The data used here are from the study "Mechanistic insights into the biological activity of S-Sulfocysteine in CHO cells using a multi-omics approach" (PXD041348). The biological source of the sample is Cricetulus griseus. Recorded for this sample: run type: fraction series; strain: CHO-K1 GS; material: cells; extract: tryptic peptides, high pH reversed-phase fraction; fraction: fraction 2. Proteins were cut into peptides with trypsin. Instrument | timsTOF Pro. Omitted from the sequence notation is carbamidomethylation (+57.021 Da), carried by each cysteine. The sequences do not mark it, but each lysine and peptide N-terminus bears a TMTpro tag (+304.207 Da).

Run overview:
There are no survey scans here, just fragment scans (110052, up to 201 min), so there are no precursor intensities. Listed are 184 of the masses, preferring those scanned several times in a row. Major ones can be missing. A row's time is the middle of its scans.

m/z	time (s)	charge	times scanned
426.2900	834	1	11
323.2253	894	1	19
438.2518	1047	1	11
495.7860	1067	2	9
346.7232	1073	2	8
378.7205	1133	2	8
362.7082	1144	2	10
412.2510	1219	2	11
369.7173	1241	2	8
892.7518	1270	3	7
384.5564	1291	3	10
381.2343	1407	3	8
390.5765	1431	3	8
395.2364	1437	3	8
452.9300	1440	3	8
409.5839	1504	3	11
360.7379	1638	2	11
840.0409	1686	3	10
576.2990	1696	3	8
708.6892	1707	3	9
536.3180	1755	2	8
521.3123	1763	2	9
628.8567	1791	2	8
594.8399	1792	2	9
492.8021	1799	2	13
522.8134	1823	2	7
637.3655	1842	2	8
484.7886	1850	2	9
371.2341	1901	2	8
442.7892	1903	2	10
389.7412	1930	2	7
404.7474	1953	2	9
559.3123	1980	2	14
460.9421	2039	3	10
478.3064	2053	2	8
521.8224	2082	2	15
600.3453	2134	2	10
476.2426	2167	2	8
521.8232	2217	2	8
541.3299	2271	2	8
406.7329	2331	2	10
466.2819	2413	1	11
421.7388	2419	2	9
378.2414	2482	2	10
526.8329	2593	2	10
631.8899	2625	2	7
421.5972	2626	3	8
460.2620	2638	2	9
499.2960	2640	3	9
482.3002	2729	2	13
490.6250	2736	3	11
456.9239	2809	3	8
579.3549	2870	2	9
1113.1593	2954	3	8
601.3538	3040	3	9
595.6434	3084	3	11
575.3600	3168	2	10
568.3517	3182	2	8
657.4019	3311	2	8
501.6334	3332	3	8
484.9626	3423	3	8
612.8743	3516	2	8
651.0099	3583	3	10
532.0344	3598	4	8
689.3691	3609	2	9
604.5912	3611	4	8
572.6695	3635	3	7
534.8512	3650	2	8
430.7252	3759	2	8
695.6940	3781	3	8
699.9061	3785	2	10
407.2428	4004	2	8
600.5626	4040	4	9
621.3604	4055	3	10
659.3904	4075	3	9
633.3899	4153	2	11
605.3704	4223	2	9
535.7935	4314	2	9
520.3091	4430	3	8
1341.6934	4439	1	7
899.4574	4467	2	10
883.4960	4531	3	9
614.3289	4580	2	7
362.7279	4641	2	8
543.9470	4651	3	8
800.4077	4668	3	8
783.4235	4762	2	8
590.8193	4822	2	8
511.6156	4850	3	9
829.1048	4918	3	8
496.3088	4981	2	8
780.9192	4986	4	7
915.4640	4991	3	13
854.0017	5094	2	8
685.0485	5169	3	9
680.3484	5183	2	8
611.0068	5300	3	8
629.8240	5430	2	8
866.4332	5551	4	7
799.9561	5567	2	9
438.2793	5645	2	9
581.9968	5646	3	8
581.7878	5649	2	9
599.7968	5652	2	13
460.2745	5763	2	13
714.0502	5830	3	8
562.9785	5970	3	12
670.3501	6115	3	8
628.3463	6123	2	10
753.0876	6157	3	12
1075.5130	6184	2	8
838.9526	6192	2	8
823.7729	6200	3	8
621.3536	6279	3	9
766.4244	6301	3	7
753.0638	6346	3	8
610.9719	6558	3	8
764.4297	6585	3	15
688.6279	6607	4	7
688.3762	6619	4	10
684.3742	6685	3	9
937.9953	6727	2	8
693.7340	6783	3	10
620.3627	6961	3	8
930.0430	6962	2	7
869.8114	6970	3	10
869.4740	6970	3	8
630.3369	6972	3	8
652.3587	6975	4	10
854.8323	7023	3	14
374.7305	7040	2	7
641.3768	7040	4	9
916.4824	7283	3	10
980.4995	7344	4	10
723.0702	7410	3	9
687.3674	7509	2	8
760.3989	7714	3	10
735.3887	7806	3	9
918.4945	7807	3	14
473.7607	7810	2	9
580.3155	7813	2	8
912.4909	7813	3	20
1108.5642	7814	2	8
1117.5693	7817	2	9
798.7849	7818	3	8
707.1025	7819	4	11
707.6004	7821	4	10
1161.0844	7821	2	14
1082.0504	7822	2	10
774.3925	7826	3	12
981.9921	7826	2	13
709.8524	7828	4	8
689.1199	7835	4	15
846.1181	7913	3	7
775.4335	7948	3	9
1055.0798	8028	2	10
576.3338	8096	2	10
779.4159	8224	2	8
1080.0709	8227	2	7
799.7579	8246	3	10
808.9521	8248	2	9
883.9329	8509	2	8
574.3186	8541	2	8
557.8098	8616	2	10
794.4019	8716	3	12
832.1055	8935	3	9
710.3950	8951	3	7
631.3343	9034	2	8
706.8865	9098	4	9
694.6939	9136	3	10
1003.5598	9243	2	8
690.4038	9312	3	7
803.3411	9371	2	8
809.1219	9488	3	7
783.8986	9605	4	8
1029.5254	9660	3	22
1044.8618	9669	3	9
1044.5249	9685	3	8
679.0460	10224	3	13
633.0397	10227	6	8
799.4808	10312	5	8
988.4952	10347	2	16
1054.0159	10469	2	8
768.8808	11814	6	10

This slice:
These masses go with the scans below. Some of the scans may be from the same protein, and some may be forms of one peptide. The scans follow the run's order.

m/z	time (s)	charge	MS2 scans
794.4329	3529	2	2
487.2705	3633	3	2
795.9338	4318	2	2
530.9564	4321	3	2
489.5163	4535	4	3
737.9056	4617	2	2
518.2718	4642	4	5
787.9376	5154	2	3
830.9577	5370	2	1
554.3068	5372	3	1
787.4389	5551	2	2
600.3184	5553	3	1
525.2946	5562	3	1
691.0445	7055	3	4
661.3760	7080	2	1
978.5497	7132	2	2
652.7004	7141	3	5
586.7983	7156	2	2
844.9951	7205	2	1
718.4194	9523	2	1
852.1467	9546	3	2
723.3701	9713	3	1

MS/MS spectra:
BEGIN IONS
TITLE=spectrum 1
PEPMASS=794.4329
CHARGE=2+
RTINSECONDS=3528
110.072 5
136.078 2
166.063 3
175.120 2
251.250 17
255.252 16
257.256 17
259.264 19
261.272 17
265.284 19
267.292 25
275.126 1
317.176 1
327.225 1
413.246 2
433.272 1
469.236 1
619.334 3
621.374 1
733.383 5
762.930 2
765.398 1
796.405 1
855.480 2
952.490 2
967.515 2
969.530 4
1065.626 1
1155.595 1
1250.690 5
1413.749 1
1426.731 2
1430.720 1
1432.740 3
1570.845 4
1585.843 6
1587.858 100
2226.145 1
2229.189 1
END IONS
Peak labels: y1 175.120; y5 621.374; y7 855.480; y8 969.530; y10 1155.595; b1 433.272; b3 619.334; b4 733.383; b9 1250.690; b10 1413.749; parent 1587.858; imm H 110.072; imm Y 136.078
Sequences that fit:
1. QADNPHVALYR, probability 90%
Protein: Hypoxia up-regulated protein 1 (HYOU1, Q60432)

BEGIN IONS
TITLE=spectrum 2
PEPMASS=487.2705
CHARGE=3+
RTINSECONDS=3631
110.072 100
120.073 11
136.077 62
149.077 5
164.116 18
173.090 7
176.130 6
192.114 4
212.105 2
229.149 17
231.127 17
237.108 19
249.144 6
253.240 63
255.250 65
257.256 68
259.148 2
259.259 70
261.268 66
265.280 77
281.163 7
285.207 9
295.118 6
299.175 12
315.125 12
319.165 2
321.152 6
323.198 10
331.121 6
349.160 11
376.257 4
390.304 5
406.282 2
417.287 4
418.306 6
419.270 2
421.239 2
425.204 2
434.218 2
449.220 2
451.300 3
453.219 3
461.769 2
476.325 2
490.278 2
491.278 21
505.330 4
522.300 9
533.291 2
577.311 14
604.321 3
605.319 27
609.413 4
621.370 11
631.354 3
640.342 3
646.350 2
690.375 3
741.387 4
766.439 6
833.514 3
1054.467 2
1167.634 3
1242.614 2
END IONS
Compared with scan 1, the neutral mass is about 128.06 Da lighter. Recurring here: scan 1's y5. Moved by the same mass: scan 1's b3 to 491.278 (b2 here), b4 to 605.319 (b3 here).
Peak labels: y4 522.300; y5 621.370; b2 491.278; b3 605.319; y2-NH3 321.152; internal NPH 349.160; imm H 110.072; imm Y 136.077
Sequences that fit:
1. ADNPHVALYR, probability 50%
Protein: Hypoxia up-regulated protein 1 (HYOU1, Q60432), if the peptide is right

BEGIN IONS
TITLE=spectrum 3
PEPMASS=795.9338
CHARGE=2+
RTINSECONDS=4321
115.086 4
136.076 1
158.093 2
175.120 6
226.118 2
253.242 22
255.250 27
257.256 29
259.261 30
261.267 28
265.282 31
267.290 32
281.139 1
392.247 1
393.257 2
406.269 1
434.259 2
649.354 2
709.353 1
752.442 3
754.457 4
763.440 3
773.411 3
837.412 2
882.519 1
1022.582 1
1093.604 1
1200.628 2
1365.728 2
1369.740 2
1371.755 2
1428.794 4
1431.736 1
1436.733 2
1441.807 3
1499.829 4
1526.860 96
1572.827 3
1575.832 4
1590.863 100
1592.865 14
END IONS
Peak labels: y1 175.120; y6 754.457; y7 882.519; b1 434.259; b4 709.353; b5 837.412; y1-NH3 158.093; y9-CH4SO 1022.582; b5-CH4SO 773.411; parent 1590.863
Sequences that fit:
1. EAGM[Oxidation]QPQLQIR, probability 90%
Protein: Hypoxia up-regulated protein 1 (HYOU1, Q60432)

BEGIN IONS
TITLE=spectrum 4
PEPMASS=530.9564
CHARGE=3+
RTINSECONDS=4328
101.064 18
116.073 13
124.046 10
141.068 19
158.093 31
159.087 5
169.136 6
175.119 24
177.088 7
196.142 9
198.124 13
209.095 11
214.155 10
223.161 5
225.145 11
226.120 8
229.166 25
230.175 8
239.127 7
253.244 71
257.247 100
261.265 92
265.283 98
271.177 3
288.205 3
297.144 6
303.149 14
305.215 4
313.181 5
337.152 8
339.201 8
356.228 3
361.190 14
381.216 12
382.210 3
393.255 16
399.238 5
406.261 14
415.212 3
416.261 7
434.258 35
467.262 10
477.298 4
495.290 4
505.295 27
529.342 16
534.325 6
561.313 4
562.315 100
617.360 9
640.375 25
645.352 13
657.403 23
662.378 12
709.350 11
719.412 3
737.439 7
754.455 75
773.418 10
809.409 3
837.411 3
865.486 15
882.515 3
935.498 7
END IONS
Same neutral mass as scan 3, at another charge and at about the same time. Shared peaks include scan 3's b1, b4, b5, y1, y6 and y7.
Peak labels: y1 175.119; y2 288.205; y3 416.261; y4 529.342; y5 657.403; y6 754.455; y7 882.515; b1 434.258; b2 505.295; b3 562.315; b4 709.350; b5 837.411; y1-NH3 158.093; y2-NH3 271.177; y3-NH3 399.238; y5-NH3 640.375; y7-NH3 865.486; b4-CH4SO 645.352; a1 406.261; a2 477.298; a3 534.325; a5 809.409; internal PQL 339.201; internal QPQL 467.262; whole tag 305.215
Sequences that fit:
1. EAGM[Oxidation]QPQLQIR, probability 99%
Protein: Hypoxia up-regulated protein 1 (HYOU1, Q60432)

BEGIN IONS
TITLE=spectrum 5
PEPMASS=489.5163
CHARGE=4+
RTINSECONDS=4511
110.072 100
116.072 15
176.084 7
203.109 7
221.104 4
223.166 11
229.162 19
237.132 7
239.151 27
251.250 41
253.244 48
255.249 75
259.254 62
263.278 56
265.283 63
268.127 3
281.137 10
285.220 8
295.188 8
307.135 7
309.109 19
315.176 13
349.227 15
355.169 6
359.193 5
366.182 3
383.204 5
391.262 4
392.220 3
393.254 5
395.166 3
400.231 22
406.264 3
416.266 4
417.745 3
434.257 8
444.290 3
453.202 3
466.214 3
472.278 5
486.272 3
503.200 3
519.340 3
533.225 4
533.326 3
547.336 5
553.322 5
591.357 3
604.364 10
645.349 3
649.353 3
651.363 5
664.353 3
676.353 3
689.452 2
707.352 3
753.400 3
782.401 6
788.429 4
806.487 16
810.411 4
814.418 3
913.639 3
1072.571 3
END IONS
Peak labels: y3 400.231; b4^2+ 417.745; b5^2+ 486.272; b8^2+ 664.353; y3-NH3 383.204; b2-NH3 591.357; imm H 110.072
Sequences that fit:
1. RFPEHELNIDPQR, probability 30%
Protein: Hypoxia up-regulated protein 1 (HYOU1, Q60432), if the peptide is right

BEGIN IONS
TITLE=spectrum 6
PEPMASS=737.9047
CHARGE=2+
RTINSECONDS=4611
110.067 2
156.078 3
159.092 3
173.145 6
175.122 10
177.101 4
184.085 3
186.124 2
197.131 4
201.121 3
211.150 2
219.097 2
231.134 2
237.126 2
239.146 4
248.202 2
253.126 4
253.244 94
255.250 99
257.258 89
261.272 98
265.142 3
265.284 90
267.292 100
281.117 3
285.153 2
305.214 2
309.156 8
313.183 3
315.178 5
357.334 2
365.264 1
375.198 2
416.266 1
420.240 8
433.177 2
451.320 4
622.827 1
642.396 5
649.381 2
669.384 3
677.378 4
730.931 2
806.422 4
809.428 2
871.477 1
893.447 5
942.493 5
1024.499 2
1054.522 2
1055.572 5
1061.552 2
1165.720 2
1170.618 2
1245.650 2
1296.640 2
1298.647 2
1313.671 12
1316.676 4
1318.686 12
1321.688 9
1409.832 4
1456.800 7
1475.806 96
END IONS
Peak labels: y1 451.320; y3 669.384; y6 942.493; y7 1055.572; b1 420.240; b4 677.378; b5 806.422; b6 893.447; b7 1024.499; a4 649.381; whole tag 305.214
Sequences that fit:
1. DLGSESMK, probability 75%
Protein: Hypoxia up-regulated protein 1 (HYOU1, Q60432), if the peptide is right

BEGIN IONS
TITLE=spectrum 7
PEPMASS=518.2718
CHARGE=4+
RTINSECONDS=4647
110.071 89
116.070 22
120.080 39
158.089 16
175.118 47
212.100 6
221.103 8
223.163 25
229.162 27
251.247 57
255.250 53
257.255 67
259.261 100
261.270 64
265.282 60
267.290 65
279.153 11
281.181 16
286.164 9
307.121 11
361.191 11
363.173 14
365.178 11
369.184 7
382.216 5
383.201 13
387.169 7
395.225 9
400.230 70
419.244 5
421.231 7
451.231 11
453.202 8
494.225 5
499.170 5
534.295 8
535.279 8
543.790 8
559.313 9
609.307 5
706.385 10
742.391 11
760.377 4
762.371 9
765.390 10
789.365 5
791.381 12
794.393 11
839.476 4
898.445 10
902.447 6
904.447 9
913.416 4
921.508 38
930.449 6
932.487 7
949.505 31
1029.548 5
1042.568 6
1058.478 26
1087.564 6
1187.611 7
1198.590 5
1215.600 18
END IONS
Peak labels: y1 175.118; y3 400.230; y6 742.391; b5 949.505; b6^2+ 543.790; b7 1215.600; y3-NH3 383.201; b2-NH3 559.313; b3-NH3 706.385; b5-NH3 932.487; b6-NH3^2+ 535.279; b7-NH3 1198.590; a5 921.508; a7 1187.611; imm H 110.071; imm F 120.080
Sequences that fit:
1. DRFPEHELNIDPQR, probability 90%
Protein: Hypoxia up-regulated protein 1 (HYOU1, Q60432)

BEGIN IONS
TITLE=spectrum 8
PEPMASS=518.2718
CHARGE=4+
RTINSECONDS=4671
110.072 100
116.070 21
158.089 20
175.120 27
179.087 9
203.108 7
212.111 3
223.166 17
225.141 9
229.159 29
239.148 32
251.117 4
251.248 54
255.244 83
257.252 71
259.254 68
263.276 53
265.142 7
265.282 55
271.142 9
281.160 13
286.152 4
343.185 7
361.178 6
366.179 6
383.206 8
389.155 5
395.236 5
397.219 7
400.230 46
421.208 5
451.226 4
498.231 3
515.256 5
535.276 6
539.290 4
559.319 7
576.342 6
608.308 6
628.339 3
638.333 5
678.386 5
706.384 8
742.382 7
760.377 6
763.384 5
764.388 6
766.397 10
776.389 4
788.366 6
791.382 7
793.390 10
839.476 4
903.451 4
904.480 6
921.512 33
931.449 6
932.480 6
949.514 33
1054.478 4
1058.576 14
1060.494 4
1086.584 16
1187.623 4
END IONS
Same precursor as scan 7 and at about the same time. Shared peaks include scan 7's b5, y1, y3 and y6.
Peak labels: y1 175.120; y3 400.230; y4 515.256; y5 628.339; y6 742.382; b2 576.342; b5 949.514; b7^2+ 608.308; y2-NH3 286.152; y3-NH3 383.206; y4-NH3 498.231; b2-NH3 559.319; b3-NH3 706.384; b5-NH3 932.480; b6-NH3^2+ 535.276; a5 921.512; imm H 110.072
Sequences that fit:
1. DRFPEHELNIDPQR, probability 99%
Protein: Hypoxia up-regulated protein 1 (HYOU1, Q60432)

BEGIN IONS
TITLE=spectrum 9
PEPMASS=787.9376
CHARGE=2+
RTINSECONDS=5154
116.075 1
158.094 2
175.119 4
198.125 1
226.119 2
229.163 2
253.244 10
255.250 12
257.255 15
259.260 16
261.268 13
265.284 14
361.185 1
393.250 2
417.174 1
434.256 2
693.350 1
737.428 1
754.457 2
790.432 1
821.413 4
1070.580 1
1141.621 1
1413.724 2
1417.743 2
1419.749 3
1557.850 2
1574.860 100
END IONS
Relative to scan 4, this peptide measures about 15.99 Da lighter. Recurring here: that scan's b1, y1 and y6. Shifted by that mass: that scan's b4 to 693.350, b5 to 821.413.
Peak labels: y1 175.119; y6 754.457; y9 1070.580; y10 1141.621; b1 434.256; b4 693.350; b5 821.413; y1-NH3 158.094; y6-NH3 737.428; parent 1574.860
Sequences that fit:
1. EAGMQPQLQIR, probability 90%
Protein: Hypoxia up-regulated protein 1 (HYOU1, Q60432)

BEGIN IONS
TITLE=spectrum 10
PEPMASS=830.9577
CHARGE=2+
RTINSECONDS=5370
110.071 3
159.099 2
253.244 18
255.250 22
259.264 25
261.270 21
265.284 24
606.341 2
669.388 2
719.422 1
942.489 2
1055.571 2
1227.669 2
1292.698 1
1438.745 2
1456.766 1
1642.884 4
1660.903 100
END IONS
Peak labels: y3 669.388; y6 942.489; y7 1055.571; b3 606.341; b4 719.422; parent 1660.903
Sequences that fit:
1. SVDLGSESMK, probability 85%
Protein: Hypoxia up-regulated protein 1 (HYOU1, Q60432)

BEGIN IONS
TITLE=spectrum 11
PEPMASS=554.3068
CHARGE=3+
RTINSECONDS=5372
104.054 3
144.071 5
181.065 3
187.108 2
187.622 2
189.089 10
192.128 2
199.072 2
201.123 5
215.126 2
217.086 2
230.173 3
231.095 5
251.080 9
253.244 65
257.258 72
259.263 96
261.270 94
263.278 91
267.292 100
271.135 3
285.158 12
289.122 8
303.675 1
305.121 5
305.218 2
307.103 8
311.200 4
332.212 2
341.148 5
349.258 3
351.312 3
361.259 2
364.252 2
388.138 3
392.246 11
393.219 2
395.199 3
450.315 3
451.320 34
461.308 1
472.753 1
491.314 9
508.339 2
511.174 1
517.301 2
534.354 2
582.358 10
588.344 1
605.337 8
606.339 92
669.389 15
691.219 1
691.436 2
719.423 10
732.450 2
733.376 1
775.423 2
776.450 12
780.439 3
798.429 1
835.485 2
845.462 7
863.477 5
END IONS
The same neutral mass as scan 10, at another charge and at about the same time. The peaks in common include scan 10's b3, b4 and y3.
Peak labels: y1 451.320; y2 582.358; y3 669.389; y4 798.429; b1 392.246; b2 491.314; b3 606.339; b4 719.423; b5 776.450; b6 863.477; b6-H2O 845.462; a1 364.252; a6 835.485; imm M 104.054
Sequences that fit:
1. SVDLGSESMK, probability 99%
Protein: Hypoxia up-regulated protein 1 (HYOU1, Q60432)

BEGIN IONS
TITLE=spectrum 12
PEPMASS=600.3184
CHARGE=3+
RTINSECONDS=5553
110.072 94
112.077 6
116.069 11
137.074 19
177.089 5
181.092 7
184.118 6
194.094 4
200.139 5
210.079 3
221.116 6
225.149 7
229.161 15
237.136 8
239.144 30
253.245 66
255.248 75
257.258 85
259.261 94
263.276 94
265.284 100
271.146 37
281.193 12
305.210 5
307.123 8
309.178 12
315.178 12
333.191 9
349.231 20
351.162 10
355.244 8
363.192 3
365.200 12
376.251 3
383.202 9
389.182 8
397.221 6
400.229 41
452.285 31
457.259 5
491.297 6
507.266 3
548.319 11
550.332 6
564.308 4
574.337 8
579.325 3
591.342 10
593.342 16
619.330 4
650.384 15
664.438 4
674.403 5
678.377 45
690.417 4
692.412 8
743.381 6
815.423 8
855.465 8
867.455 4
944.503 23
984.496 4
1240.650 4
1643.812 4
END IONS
Peak labels: y3 400.229; y7 855.465; y8 984.496; b1 452.285; b3 678.377; b4 815.423; y3-NH3 383.202; a3 650.384; imm H 110.072
Sequences that fit:
1. FPEHELNIDPQR, probability 90%
Protein: Hypoxia up-regulated protein 1 (HYOU1, Q60432)

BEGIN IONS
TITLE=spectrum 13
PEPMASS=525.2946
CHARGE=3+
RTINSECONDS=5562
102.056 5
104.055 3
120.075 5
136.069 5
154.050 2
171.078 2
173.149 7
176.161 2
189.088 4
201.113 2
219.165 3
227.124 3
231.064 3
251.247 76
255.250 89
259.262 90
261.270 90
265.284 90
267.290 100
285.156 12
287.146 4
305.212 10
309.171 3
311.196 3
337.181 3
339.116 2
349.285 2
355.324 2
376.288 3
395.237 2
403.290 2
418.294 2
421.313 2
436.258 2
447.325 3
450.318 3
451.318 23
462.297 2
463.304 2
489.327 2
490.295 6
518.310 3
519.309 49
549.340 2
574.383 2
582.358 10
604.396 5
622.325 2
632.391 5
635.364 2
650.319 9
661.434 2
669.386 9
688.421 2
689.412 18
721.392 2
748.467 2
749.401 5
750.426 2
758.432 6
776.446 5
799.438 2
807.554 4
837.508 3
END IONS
Against scan 11, the neutral mass is about 87.04 Da lighter. Recurring here: that scan's y1, y2 and y3. Shifted by that mass: scan 11's b3 to 519.309 (b2 here), b4 to 632.391 (b3 here), b5 to 689.412 (b4 here), b6 to 776.446 (b5 here).
Peak labels: y1 451.318; y2 582.358; y3 669.386; b2 519.309; b3 632.391; b4 689.412; b5 776.446; b5-H2O 758.432; a1 376.288; a3 604.396; imm E 102.056; whole tag 305.212
Sequences that fit:
1. VDLGSESMK, probability 99%
Protein: Hypoxia up-regulated protein 1 (HYOU1, Q60432)

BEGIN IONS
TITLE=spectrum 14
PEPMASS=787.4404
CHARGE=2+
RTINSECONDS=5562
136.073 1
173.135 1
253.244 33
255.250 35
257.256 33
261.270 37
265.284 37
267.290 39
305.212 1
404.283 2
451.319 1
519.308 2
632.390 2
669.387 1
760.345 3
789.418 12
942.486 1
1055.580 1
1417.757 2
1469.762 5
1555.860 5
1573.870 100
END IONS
The same neutral mass as scan 13, in a different charge state and at about the same time. The peaks in common include that scan's b2, b3, y1 and y3.
Peak labels: y1 451.319; y3 669.387; y6 942.486; y7 1055.580; b1 404.283; b2 519.308; b3 632.390; parent 1573.870; whole tag 305.212
Sequences that fit:
1. VDLGSESMK, probability 80%
Protein: Hypoxia up-regulated protein 1 (HYOU1, Q60432), if the peptide is right

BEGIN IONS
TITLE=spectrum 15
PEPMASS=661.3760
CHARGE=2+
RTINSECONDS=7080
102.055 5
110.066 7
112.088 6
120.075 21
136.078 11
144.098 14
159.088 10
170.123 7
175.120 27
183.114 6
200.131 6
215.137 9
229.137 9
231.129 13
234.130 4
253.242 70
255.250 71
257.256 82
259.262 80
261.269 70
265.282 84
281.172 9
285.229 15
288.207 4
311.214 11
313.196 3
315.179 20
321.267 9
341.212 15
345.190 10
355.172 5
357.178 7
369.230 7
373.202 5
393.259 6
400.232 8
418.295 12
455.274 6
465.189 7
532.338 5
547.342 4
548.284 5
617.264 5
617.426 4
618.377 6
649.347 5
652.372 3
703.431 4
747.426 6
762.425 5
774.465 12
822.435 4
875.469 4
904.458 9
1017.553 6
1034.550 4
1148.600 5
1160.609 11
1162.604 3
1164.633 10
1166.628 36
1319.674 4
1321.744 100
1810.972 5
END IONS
Peak labels: y1 175.120; y2 288.207; y4 548.284; y8 904.458; b1 418.295; b3 532.338; b5 774.465; b7 1034.550; parent-H2O^2+ 652.372; parent 1321.744; imm E 102.055; imm R-NH3 112.088
Sequences that fit:
1. LGGLEMELR, probability 60%
Protein: Hypoxia up-regulated protein 1 (HYOU1, Q60432), if the peptide is right

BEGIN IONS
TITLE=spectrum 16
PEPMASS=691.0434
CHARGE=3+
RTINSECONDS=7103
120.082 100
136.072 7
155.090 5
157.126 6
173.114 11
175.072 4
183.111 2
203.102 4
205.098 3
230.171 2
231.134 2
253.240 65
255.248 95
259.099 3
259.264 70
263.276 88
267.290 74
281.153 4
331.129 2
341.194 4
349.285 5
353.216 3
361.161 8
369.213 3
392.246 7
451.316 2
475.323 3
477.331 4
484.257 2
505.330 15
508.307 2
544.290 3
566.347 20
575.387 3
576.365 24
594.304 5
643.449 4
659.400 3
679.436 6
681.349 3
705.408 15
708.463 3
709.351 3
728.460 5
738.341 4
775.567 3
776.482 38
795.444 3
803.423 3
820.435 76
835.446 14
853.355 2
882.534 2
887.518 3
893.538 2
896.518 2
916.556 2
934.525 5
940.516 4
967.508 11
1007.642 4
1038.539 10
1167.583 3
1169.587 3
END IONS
Peak labels: y2 566.347; y3 679.436; y4 776.482; b1 392.246; b2 505.330; b3 576.365; b4 705.408; b5 820.435; b6 967.508; b7 1038.539; b8 1167.583; y5-NH3 887.518; a2 477.331; internal PIK 643.449; imm F 120.082
Sequences that fit:
1. SLAEDFAEQPIKD, probability 99%
Protein: Hypoxia up-regulated protein 1 (HYOU1, Q60432)

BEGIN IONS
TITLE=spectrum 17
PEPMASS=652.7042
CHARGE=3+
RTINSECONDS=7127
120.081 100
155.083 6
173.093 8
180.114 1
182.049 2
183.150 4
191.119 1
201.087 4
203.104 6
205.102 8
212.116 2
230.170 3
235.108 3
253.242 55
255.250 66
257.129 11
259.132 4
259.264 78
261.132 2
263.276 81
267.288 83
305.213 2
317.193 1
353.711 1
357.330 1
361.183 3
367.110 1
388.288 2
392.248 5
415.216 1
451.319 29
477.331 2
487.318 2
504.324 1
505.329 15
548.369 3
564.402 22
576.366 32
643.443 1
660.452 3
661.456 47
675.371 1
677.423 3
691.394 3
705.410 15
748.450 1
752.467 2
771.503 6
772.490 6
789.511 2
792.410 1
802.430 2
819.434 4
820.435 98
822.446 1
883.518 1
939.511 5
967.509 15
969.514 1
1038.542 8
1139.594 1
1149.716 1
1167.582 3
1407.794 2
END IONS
Compared with scan 16, the neutral mass is about 115.02 Da lighter. Recurring here: scan 16's b1, b2, b3, b4, b5, b6, b7 and b8. Shifted by that mass: scan 16's y2 to 451.319 (y1 here), y4 to 661.456 (y3 here).
Peak labels: y1 451.319; y2 564.402; y3 661.456; y4 789.511; b1 392.248; b2 505.329; b3 576.366; b4 705.410; b5 820.435; b6 967.509; b7 1038.542; b8 1167.582; y3-H2O 643.443; y4-H2O 771.503; y4-NH3 772.490; b2-H2O 487.318; b5-H2O 802.430; a2 477.331; a3 548.369; a6 939.511; a8 1139.594; internal AE-CO 173.093; internal AE 201.087; imm F 120.081; whole tag 305.213
Sequences that fit:
1. SLAEDFAEQPIK, probability 99%
Protein: Hypoxia up-regulated protein 1 (HYOU1, Q60432)

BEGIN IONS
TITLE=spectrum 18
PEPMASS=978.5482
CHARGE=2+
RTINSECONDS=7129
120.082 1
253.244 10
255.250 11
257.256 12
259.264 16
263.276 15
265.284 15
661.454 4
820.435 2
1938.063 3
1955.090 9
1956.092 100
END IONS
Peak labels: y3 661.454; b5 820.435; parent 1956.092; imm F 120.082
Sequences that fit:
1. SLAEDFAEQPIK, probability 60%
Protein: Hypoxia up-regulated protein 1 (HYOU1, Q60432), if the peptide is right

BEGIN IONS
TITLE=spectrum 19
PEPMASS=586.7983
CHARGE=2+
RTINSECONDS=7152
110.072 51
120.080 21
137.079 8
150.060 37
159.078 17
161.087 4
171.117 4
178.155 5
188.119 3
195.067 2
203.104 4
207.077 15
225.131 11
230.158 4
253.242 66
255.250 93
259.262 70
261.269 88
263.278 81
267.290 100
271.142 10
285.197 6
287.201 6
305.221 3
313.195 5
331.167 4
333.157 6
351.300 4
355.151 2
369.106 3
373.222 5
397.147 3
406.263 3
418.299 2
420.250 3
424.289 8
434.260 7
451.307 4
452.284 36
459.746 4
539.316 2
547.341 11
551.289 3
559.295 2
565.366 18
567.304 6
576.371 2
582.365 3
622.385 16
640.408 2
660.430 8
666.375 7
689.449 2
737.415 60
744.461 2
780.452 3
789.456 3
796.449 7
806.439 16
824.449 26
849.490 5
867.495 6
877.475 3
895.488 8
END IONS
Peak labels: y1 150.060; y2 207.077; b1 452.284; b2 565.366; b3 622.385; b4 737.415; b5 824.449; b6 895.488; b5-H2O 806.439; b6-H2O 877.475; a1 424.289; a5 796.449; a6 867.495; imm F 120.080
Sequences that fit:
1. FLGDSAAGM, probability 99%
Protein: Hypoxia up-regulated protein 1 (HYOU1, Q60432)

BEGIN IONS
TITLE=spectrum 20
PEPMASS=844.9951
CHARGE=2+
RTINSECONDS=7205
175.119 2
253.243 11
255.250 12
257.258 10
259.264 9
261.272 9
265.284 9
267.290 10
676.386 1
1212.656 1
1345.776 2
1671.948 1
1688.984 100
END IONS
Peak labels: y1 175.119; b3 676.386; parent 1688.984
Sequences that fit:
1. EIEQVILVGGATR, probability 60%
Protein: Hypoxia up-regulated protein 1 (HYOU1, Q60432), if the peptide is right

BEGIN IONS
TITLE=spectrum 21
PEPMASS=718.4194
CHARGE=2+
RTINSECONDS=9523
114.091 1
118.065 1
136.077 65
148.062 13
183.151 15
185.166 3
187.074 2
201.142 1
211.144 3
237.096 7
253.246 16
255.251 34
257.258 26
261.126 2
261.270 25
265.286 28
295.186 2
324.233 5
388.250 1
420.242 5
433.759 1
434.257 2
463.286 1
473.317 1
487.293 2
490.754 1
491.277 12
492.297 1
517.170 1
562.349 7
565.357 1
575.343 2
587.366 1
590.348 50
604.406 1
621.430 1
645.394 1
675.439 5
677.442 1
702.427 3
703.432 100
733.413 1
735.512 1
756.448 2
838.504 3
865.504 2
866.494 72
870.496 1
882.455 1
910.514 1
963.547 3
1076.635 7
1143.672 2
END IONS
Peak labels: y1 148.062; y6 733.413; b1 420.242; b2 491.277; b3 590.348; b4 703.432; b5 866.494; b6 963.547; b7 1076.635; a2 463.286; a3 562.349; a4 675.439; a5 838.504; internal PI-CO 183.151; internal PI 211.144; internal YP 261.126; internal IYPI 487.293; imm Y 136.077
Sequences that fit:
1. DAVIYPILVE, probability 99%
Protein: Hypoxia up-regulated protein 1 (HYOU1, Q60432)

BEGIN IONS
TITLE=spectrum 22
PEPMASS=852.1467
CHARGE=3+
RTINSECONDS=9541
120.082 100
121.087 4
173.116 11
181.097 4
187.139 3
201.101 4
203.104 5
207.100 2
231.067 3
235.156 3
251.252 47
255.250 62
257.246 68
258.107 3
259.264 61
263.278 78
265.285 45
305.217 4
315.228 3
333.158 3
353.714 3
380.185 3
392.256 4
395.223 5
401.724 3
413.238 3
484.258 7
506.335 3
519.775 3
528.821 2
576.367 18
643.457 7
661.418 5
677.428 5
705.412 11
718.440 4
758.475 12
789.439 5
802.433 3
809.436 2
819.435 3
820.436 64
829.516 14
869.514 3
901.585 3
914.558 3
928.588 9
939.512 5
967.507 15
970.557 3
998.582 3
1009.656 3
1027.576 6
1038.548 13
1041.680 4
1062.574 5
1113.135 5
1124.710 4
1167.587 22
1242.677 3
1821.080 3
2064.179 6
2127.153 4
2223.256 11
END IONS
Against scan 16, the neutral mass is about 483.31 Da heavier. The peaks in common include that scan's b3, b4, b5, b6, b7 and b8.
Peak labels: b3 576.367; b4 705.412; b5 820.436; b6 967.507; b7 1038.548; b8 1167.587; b14^2+ 1062.574; b15 2223.256; b5-H2O 802.433; a6 939.512; internal IKD 661.418; internal KDAV 718.440; internal PIKD 758.475; internal PIKDA 829.516; imm F 120.082; whole tag 305.217; imm F iso1 121.087
Sequences that fit:
1. SLAEDFAEQPIKDAVITV, probability 90%
Protein: Hypoxia up-regulated protein 1 (HYOU1, Q60432)

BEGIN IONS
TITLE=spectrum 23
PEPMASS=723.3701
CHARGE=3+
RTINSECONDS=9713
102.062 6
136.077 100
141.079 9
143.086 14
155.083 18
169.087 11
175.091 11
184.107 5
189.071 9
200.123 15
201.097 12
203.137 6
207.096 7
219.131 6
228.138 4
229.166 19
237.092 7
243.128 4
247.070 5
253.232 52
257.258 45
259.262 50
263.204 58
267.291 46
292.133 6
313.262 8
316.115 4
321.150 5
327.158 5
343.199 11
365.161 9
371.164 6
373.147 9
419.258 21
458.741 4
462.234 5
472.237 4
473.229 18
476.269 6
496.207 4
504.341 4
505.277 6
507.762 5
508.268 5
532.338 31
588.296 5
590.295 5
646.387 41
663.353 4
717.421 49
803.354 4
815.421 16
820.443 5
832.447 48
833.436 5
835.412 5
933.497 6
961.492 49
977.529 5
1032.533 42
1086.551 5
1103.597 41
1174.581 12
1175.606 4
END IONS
Peak labels: y2 203.137; b1 419.258; b2 532.338; b3 646.387; b4 717.421; b5 832.447; b6 961.492; b7 1032.533; b9 1174.581; b5-NH3 815.421; b8-NH3 1086.551; a2 504.341; a6 933.497; internal MG 189.071; internal ADE 316.115; internal AVYQ 462.234; imm Y 136.077
Sequences that fit:
1. NINADEAAAMGAVYQAAAL, probability 99%
Protein: Hypoxia up-regulated protein 1 (HYOU1, Q60432)

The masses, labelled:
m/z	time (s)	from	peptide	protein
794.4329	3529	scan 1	QADNPHVALYR	HYOU1
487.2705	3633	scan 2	ADNPHVALYR (uncertain)	HYOU1, if the peptide is right
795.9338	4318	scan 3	EAGM[Oxidation]QPQLQIR	HYOU1
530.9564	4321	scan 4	EAGM[Oxidation]QPQLQIR	HYOU1
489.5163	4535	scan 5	RFPEHELNIDPQR (only a guess)	HYOU1, if the peptide is right
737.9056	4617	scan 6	DLGSESMK (uncertain)	HYOU1, if the peptide is right
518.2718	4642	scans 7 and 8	DRFPEHELNIDPQR	HYOU1
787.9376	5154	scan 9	EAGMQPQLQIR	HYOU1
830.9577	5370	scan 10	SVDLGSESMK	HYOU1
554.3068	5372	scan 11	SVDLGSESMK	HYOU1
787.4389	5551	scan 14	VDLGSESMK (uncertain)	HYOU1, if the peptide is right
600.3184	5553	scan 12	FPEHELNIDPQR	HYOU1
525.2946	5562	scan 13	VDLGSESMK	HYOU1
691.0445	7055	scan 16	SLAEDFAEQPIKD	HYOU1
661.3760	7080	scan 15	LGGLEMELR (uncertain)	HYOU1, if the peptide is right
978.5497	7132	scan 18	SLAEDFAEQPIK (uncertain)	HYOU1, if the peptide is right
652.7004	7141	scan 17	SLAEDFAEQPIK	HYOU1
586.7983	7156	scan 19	FLGDSAAGM	HYOU1
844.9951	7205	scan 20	EIEQVILVGGATR (uncertain)	HYOU1, if the peptide is right
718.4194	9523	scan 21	DAVIYPILVE	HYOU1
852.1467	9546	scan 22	SLAEDFAEQPIKDAVITV	HYOU1
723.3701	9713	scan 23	NINADEAAAMGAVYQAAAL	HYOU1

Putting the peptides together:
- Scans 1, 3, 4, 7, 8, 9, 10, 11, 12, 13, 16, 17, 19, 21, 22 and 23: 12 peptides of Hypoxia up-regulated protein 1 (HYOU1, Q60432). These scans cover residues 37-46, 80-88, 107-131, 159-176, 252-262, 408-426 and 439-448 of its 999 residues. Scans 2, 5, 6, 14, 15, 18 and 20 may belong here too.